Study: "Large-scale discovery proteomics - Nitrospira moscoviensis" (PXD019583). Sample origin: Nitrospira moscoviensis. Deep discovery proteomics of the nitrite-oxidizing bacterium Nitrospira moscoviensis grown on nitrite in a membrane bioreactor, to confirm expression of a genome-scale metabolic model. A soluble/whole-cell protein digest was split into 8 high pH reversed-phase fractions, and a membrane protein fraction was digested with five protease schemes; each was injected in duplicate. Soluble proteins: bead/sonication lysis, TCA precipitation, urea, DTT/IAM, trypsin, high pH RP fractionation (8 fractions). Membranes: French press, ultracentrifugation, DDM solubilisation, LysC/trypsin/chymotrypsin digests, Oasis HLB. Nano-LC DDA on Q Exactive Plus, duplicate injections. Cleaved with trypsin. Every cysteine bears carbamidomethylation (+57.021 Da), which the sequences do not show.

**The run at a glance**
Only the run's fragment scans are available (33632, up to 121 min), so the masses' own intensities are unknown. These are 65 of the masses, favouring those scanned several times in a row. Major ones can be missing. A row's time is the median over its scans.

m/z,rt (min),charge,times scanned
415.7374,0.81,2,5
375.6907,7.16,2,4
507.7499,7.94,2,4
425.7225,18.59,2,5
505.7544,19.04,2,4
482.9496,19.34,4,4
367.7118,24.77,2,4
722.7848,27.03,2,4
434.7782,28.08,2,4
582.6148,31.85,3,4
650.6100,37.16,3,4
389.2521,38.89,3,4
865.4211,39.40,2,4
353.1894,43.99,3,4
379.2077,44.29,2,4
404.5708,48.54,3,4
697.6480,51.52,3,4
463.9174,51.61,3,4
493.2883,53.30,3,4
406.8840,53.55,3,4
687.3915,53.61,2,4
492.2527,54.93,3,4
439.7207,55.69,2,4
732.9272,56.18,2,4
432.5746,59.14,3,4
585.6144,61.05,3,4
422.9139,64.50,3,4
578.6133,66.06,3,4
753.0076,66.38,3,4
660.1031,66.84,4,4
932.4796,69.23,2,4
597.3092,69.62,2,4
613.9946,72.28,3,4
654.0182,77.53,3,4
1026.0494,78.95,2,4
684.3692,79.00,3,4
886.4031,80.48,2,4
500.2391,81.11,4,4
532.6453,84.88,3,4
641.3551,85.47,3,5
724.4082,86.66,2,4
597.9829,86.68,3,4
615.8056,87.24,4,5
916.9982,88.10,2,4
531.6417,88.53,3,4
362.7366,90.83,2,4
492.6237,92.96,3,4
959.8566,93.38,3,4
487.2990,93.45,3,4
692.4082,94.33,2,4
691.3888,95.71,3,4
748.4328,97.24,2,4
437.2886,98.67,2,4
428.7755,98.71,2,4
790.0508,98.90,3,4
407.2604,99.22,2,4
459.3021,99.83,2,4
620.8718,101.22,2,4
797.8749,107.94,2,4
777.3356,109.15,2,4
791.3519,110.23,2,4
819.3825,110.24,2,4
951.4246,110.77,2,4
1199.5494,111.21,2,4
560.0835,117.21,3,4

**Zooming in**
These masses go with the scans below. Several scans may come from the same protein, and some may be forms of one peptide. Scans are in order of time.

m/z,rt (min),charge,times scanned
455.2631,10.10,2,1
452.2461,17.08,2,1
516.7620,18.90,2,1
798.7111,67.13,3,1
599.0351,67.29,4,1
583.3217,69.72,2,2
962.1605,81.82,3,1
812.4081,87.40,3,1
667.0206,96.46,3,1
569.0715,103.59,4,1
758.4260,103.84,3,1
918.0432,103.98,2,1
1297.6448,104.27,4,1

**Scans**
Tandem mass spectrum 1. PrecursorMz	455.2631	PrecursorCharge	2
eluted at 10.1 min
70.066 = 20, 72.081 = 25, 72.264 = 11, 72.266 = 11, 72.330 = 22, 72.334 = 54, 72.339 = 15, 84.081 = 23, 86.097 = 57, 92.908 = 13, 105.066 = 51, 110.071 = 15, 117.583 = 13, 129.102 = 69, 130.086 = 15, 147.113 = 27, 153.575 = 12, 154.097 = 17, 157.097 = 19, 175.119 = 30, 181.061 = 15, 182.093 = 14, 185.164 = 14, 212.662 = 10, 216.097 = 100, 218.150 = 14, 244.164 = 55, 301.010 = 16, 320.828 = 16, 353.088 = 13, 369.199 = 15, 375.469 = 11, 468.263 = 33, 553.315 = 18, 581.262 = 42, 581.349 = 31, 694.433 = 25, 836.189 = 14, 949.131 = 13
Matches: {"SQILVHGR": "99%"}
Ion assignments: Imm-V (72.081), Imm-L/I (86.097), Imm-H (110.071), y1 (175.119), b2 (216.097), y3 (369.199), y4 (468.263), y5 (581.349), y6 (694.433)

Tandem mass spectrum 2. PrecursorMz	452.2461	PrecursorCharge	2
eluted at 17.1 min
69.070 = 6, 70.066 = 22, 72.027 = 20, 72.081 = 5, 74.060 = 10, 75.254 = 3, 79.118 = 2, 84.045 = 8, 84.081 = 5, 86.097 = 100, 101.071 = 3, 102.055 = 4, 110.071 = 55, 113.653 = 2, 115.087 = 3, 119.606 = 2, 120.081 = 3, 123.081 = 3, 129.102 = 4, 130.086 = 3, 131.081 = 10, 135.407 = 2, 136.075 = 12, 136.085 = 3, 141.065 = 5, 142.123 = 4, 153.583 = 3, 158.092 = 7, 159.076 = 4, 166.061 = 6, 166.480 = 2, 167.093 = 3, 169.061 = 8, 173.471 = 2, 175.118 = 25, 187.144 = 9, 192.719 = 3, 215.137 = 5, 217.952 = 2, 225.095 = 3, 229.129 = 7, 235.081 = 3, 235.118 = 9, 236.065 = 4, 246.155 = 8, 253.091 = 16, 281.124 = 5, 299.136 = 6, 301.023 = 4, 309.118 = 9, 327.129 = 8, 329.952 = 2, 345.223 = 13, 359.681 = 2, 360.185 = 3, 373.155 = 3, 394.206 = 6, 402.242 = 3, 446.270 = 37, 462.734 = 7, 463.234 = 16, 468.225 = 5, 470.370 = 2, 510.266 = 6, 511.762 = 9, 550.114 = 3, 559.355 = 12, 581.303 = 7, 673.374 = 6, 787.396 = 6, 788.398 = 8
Matches: {"EGGTLTVAR": "99%"}
Ion assignments: Imm-V (72.081), Imm-T (74.060), Imm-E-18 (84.045), Imm-L/I (86.097), a1 (102.055), y1-17 (158.092), a2 (159.076), b2-18 (169.061), y1 (175.118), y2-17 (229.129), y2 (246.155), b4-18 (327.129), y3 (345.223), y4 (446.270), y5 (559.355)

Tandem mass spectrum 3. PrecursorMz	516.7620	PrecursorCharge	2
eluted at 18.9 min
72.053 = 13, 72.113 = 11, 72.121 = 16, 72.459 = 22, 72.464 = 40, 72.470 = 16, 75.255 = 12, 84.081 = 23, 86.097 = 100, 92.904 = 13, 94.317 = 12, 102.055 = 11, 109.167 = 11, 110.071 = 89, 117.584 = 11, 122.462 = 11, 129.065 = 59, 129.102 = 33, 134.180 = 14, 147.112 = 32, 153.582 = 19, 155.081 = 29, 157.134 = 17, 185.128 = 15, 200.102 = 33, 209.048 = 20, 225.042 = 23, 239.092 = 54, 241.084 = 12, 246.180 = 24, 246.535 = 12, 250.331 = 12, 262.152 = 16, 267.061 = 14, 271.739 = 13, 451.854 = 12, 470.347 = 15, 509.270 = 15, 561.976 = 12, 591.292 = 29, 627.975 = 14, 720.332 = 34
Matches: {"AGALESEEVK": "99%"}
Ion assignments: Imm-K-17 (84.081), Imm-L/I (86.097), Imm-E (102.055), b2 (129.065), y1-18 (129.102), y1 (147.112), b3 (200.102), y2 (246.180), y5 (591.292), y6 (720.332)

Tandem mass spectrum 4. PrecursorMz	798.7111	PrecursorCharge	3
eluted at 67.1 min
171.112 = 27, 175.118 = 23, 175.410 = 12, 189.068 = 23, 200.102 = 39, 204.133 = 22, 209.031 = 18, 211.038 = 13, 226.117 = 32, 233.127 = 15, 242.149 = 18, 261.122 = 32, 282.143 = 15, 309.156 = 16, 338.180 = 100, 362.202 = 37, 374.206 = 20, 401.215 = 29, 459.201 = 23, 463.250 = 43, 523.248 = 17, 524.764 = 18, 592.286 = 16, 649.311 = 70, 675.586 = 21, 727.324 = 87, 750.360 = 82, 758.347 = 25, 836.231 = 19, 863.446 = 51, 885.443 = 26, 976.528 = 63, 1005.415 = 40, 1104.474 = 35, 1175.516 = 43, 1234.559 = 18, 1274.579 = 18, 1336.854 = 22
Matches: {"TPQGQPYLYAVAVYDHHDYR as its M+1 isotope": "90%"}
Ion assignments: a2 (171.112), y1 (175.118), internal AVA (242.149), b3-18 (309.156), y2 (338.180), internal PYL (374.206), y5 (727.324), b8 (885.443), y7 (1005.415), y8 (1104.474), y9 (1175.516), y10 (1274.579)

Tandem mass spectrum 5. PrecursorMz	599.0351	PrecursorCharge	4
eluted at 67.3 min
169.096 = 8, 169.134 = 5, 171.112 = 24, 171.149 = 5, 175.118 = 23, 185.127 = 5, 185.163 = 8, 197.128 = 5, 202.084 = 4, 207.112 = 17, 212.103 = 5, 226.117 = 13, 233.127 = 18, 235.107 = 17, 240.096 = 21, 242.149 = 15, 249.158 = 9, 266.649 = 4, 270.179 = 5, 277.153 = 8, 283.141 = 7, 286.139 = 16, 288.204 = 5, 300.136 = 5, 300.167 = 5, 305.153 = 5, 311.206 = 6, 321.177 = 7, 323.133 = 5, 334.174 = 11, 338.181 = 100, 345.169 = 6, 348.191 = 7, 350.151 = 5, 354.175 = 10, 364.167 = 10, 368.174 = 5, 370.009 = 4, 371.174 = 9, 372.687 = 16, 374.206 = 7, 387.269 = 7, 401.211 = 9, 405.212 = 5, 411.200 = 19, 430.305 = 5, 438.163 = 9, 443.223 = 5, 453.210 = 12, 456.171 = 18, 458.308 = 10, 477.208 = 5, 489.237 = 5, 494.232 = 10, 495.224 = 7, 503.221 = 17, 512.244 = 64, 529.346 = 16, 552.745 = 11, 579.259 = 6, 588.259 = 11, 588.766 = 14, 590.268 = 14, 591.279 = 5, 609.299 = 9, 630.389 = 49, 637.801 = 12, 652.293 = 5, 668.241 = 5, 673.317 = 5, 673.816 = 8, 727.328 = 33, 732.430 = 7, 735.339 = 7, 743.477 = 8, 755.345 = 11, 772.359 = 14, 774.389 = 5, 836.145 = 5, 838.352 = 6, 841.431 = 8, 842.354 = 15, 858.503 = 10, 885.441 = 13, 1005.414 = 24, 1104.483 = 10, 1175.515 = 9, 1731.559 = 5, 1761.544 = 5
Matches: {"TPQGQPYLYAVAVYDHHDYR": "98%"}
Ion assignments: a2 (171.112), y1 (175.118), internal YA-28 (207.112), internal PQ (226.117), internal YA (235.107), internal AVA (242.149), internal YL-28 (249.158), internal VAV (270.179), internal YL (277.153), internal PQG (283.141), internal YAV (334.174), y2 (338.181), internal LYA (348.191), y5^2 (364.167), internal PYL (374.206), internal YAVA (405.212), internal PQGQ (411.200), y3 (453.210), b5-18 (494.232), b5-17 (495.224), b5 (512.244), y8^2 (552.745), y9-18^2 (579.259), y9^2 (588.259), y9^2 13C (588.766), y4 (590.268), b6-18 (591.279), b6 (609.299), y10^2 (637.801), y11^2 (673.317), y5 (727.328), b7-17 (755.345), b7 (772.359), y6 (842.354), b8 (885.441), y7 (1005.414), y8 (1104.483), y9 (1175.515)

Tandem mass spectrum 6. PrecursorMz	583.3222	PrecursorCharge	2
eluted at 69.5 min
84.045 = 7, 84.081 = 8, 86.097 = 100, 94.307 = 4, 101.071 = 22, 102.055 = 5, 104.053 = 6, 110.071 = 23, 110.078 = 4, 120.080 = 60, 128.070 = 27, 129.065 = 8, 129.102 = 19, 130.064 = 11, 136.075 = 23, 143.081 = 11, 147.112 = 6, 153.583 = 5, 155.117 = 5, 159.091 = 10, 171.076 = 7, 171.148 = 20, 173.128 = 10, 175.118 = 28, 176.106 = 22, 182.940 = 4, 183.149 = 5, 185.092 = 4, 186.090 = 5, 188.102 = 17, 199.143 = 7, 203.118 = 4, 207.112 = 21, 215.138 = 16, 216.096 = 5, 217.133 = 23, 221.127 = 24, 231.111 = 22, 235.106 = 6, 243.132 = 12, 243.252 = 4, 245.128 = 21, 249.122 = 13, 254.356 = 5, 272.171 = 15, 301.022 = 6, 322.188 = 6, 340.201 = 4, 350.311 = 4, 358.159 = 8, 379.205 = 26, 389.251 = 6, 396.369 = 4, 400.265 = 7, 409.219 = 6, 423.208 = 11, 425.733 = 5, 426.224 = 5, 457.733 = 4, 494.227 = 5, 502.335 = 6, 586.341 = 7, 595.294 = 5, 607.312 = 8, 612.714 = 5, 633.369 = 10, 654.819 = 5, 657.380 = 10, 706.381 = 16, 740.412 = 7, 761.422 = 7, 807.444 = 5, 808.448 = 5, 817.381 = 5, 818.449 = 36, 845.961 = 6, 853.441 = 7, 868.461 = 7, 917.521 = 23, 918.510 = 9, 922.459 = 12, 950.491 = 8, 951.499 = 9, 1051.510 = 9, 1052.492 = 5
Matches: {"FTVGQMLLTR": "99%"}
Ion assignments: Imm-Q-17 (84.045), Imm-L/I (86.097), Imm-Q (101.071), Imm-M (104.053), Imm-F (120.080), y1 (175.118), a2 (221.127), b2-18 (231.111), b2 (249.122), y3 (389.251), y4 (502.335), y5 (633.369), y6 (761.422), y7 (818.449), y8 (917.521)

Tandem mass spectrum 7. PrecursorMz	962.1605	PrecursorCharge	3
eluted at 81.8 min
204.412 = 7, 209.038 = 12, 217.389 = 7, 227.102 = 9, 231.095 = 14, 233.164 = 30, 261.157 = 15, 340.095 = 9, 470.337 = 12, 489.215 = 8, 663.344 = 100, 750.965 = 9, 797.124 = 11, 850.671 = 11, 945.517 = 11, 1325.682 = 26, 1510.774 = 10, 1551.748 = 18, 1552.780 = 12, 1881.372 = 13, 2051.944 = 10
Matches: {"FLADGLTGLTELTPEPPADGSSASGKPVR as its M+1 isotope": "60%"}
Ion assignments: internal PE (227.102), a2 (233.164), b2 (261.157), y14^2 (663.344), y10 (945.517), y14 (1325.682), y16 (1551.748)

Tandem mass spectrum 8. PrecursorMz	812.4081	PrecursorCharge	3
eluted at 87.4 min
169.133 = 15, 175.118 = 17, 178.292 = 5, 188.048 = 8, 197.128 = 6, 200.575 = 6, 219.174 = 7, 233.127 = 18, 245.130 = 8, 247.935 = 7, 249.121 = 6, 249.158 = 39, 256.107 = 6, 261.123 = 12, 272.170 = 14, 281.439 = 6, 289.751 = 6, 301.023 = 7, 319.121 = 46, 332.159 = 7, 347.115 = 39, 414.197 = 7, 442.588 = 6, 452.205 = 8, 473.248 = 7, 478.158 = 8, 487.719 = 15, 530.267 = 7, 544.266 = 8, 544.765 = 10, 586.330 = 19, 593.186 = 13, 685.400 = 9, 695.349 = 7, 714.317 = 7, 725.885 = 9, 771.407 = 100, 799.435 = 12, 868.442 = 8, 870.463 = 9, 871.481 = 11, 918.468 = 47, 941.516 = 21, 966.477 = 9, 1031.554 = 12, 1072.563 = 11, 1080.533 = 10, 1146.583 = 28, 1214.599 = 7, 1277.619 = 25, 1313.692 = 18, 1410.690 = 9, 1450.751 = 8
Matches: {"YLPYAFTEHGAIMAANVLNSPR": "99%"}
Ion assignments: y1 (175.118), a2 (249.158), y2 (272.170), internal PYA (332.159), y4 (473.248), y5 (586.330), y6 (685.400), y14^2 (725.885), y7 (799.435), y8 (870.463), y9 (941.516), y10 (1072.563), y13 (1313.692), y14 (1450.751)
Another precursor seems to contribute: CWMDLFPASNAGVR (2+), giving b2 (347.115), b3 (478.158), b4 (593.186), y8 (771.407), y10 (1031.554), y11 (1146.583)

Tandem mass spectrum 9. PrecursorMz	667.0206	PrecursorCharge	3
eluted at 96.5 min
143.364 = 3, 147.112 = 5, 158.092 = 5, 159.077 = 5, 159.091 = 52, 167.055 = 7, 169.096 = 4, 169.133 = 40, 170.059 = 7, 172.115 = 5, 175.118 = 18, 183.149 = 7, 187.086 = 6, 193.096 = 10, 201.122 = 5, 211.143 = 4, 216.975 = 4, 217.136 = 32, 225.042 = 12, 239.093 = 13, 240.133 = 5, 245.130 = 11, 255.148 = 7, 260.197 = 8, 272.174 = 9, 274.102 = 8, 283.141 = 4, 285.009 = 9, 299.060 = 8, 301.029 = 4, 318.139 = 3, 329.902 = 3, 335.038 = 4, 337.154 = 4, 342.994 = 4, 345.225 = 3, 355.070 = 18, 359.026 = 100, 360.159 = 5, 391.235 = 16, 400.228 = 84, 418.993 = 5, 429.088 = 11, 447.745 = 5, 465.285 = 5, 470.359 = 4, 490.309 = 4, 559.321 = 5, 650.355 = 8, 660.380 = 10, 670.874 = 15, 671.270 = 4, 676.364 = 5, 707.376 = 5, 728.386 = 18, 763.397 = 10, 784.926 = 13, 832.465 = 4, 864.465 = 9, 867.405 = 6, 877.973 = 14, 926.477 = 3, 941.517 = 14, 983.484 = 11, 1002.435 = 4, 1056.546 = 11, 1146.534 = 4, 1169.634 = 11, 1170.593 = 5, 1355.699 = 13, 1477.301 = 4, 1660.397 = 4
Matches: {"LMWIDFQLAPLRDPAGR": "90%"}
Ion assignments: y1-17 (158.092), Imm-W (159.091), y1 (175.118), a2 (217.136), b2 (245.130), y4 (400.228), internal PLRDPA (650.355), y12^2 (670.874), y13^2 (728.386), y14^2 (784.926), y8-17 (864.465), y15^2 (877.973)
Another precursor seems to contribute: MLDASSTFYGYSADVMLK (3+), giving y1 (147.112), y2 (260.197), b3 (360.159), y3 (391.235), y6 (676.364), y7 (763.397), y9 (983.484)

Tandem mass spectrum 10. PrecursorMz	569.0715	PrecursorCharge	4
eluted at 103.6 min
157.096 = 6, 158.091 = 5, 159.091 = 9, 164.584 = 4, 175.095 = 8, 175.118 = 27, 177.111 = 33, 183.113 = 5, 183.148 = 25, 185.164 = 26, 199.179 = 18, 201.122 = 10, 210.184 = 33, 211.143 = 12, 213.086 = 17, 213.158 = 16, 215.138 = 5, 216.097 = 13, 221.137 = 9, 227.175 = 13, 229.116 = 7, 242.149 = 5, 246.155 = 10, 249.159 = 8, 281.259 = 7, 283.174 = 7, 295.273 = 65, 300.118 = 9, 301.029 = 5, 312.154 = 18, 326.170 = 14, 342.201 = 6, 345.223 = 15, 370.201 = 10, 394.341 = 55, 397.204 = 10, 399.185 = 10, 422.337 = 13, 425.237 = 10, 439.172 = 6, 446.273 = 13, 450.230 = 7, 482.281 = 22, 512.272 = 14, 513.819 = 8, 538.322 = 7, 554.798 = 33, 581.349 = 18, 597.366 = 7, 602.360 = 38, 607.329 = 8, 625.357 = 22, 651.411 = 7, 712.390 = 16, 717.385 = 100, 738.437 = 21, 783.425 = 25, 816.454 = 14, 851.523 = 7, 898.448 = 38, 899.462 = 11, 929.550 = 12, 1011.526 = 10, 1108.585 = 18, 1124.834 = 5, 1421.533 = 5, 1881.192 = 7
Matches: {"SPDVILILVTNPLDAMVHVAR": "99%"}
Ion assignments: a2 (157.096), y1-17 (158.091), y1 (175.118), y2 (246.155), b3 (300.118), internal PDV (312.154), internal PLD (326.170), y3 (345.223), y10^3 (370.201), internal PLDA (397.204), b4 (399.185), internal PDVI (425.237), y4 (482.281), b5 (512.272), internal PDVIL (538.322), y10^2 (554.798), y5 (581.349), b6 (625.357), y6 (712.390), b7 (738.437), y7 (783.425), y15-17^2 (816.454), b8 (851.523), y8 (898.448), y9 (1011.526), y10 (1108.585)

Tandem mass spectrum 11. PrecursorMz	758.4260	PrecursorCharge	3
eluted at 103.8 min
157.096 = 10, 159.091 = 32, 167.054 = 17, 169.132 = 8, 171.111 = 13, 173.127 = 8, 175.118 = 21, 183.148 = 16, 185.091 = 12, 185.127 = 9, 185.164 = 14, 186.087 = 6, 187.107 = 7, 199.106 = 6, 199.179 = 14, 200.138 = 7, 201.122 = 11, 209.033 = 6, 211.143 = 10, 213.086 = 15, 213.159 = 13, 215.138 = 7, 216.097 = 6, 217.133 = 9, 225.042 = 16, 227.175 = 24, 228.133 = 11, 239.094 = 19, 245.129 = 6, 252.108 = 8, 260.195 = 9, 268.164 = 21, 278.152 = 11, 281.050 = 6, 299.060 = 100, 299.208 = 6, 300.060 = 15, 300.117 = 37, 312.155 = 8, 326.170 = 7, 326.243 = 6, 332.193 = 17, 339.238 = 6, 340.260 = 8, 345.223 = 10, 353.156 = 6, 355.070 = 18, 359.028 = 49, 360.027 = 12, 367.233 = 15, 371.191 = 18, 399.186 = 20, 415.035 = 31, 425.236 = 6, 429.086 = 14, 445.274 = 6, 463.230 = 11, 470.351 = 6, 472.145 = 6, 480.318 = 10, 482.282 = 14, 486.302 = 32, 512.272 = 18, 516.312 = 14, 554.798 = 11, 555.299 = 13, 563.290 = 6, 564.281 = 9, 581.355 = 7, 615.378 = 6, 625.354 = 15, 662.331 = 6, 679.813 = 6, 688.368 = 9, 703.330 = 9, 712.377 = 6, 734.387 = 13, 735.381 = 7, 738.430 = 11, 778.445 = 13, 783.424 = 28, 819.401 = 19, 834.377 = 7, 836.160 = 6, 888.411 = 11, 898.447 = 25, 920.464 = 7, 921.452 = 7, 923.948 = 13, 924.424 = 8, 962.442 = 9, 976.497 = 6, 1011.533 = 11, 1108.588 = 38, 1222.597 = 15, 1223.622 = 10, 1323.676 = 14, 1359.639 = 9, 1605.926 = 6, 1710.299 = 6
Same neutral mass as scan 10, at another charge and at about the same time. Recurring here: that scan's y3, y4, y5, y7, y8, y9, y10 and y10^2.
Matches: {"SPDVILILVTNPLDAMVHVAR": "99%"}
Ion assignments: a2 (157.096), y1 (175.118), b2 (185.091), b3 (300.117), internal PDV (312.155), internal PLD (326.170), internal VIL (326.243), internal ILI (340.260), y3 (345.223), a4 (371.191), b4 (399.186), internal PDVI (425.236), y4 (482.282), b5 (512.272), y10^2 (554.798), y10^2 13C (555.299), y5 (581.355), b6 (625.354), b7 (738.430), y7 (783.424), y8 (898.447), y9 (1011.533), y10 (1108.588), y12 (1323.676)
Another precursor seems to contribute: GVYPGLVLLHDWWGLTGQMK (3+), giving y2 (278.152), y4 (463.230), y5 (564.281), y7 (734.387), y8 (920.464)

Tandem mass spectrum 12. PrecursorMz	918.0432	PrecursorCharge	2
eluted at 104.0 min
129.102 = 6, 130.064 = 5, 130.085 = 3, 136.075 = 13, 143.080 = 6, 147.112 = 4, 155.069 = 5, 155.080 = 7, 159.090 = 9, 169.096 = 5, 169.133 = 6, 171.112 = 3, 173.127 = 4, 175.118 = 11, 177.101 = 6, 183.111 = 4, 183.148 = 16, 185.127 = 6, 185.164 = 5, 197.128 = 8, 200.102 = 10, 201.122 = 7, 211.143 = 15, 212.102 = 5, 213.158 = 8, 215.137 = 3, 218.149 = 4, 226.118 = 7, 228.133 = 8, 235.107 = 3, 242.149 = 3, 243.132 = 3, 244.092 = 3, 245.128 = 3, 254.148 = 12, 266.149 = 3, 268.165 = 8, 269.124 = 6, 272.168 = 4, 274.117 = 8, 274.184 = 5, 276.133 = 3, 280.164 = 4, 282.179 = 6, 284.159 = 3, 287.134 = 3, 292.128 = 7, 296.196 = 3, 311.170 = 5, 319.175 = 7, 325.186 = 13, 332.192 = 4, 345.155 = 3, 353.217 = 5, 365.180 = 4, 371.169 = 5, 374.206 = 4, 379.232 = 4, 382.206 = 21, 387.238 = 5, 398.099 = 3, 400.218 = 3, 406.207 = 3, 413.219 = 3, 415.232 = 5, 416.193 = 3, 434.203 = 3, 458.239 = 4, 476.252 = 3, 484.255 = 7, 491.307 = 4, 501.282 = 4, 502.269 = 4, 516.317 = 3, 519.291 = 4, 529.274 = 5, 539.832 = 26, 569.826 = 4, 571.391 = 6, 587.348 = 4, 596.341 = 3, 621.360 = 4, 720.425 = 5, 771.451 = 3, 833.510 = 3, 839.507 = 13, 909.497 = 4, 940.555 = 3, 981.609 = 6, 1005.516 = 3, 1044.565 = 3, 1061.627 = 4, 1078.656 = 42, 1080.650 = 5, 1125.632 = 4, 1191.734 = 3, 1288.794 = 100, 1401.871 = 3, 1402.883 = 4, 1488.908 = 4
Matches: {"AAGFSLPLPPALELVIAR": "99%"}
Ion assignments: b2 (143.080), y1 (175.118), b3 (200.102), internal PPA (266.149), internal GFS-18 (274.117), internal AGF (276.133), internal PAL (282.179), internal GFS (292.128), internal LPPA (379.232), a5 (406.207), b5-18 (416.193), b5 (434.203), y9^2 (491.307), b6-18 (529.274), y10^2 (539.832), y5 (571.391), internal PPALEL (621.360), y9 (981.609), y10-17 (1061.627), y10 (1078.656), y11 (1191.734), y12 (1288.794), y13 (1401.871), y13 13C (1402.883), y14 (1488.908)

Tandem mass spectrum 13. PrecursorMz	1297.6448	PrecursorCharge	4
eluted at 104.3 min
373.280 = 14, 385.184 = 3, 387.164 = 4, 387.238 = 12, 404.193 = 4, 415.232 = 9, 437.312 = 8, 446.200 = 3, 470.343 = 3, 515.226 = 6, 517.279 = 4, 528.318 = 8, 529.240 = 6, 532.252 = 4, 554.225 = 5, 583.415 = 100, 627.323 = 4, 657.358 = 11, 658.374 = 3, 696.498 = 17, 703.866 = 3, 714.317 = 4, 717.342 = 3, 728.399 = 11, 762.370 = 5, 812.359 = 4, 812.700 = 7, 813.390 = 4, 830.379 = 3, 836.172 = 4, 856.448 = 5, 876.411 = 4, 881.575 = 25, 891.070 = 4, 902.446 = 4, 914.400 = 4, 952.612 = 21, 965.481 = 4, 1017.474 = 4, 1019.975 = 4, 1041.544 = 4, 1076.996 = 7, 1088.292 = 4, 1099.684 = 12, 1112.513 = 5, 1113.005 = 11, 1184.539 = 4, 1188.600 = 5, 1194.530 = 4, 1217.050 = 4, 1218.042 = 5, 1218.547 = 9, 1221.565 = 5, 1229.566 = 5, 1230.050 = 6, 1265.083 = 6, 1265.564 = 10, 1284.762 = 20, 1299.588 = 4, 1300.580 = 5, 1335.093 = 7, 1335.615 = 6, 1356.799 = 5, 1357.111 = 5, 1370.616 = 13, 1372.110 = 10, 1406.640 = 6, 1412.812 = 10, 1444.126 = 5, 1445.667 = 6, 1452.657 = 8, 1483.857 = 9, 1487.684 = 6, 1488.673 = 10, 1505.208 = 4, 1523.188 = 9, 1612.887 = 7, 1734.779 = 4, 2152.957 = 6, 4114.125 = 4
Matches: none found

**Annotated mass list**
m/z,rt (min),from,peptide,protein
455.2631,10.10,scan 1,SQILVHGR,HlyC/CorC family transporter (A0A0K2GCM9)
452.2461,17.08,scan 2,EGGTLTVAR,Uncharacterized protein (A0A0K2GGX9)
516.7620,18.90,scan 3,AGALESEEVK,HlyC/CorC family transporter (A0A0K2GCM9)
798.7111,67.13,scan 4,TPQGQPYLYAVAVYDHHDYR as its M+1 isotope,Uncharacterized protein (A0A0K2GGX9)
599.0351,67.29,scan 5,TPQGQPYLYAVAVYDHHDYR,Uncharacterized protein (A0A0K2GGX9)
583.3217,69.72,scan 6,FTVGQMLLTR,Uncharacterized protein (A0A0K2GGX9)
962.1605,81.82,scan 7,FLADGLTGLTELTPEPPADGSSASGKPVR as its M+1 isotope (uncertain),"Uncharacterized protein (A0A0K2GGX9), if the peptide is right"
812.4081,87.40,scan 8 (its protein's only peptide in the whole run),YLPYAFTEHGAIMAANVLNSPR,"KilA-N, DNA-binding domain protein (A0A0K2GBH4) (rests on one peptide)"
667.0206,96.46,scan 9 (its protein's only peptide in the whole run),LMWIDFQLAPLRDPAGR,Oxygen sensor histidine kinase NreB (A0A0K2GE79) (rests on one peptide)
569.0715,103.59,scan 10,SPDVILILVTNPLDAMVHVAR,mdh
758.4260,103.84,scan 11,SPDVILILVTNPLDAMVHVAR,mdh
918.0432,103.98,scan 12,AAGFSLPLPPALELVIAR,Uncharacterized protein (A0A0K2GGX9)
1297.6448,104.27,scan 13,unassigned,-

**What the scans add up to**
- Scans 1 and 3: 2 peptides of HlyC/CorC family transporter (NITMOv2_2300, A0A0K2GCM9). These scans cover residues 177-186 and 339-346 of its 424 residues.
- Scans 2, 4, 5, 6 and 12: 4 peptides of Uncharacterized protein (NITMOv2_3826, A0A0K2GGX9). These scans cover residues 8-25, 151-160, 247-266 and 304-312 of its 458 residues. Scan 7 may belong here too.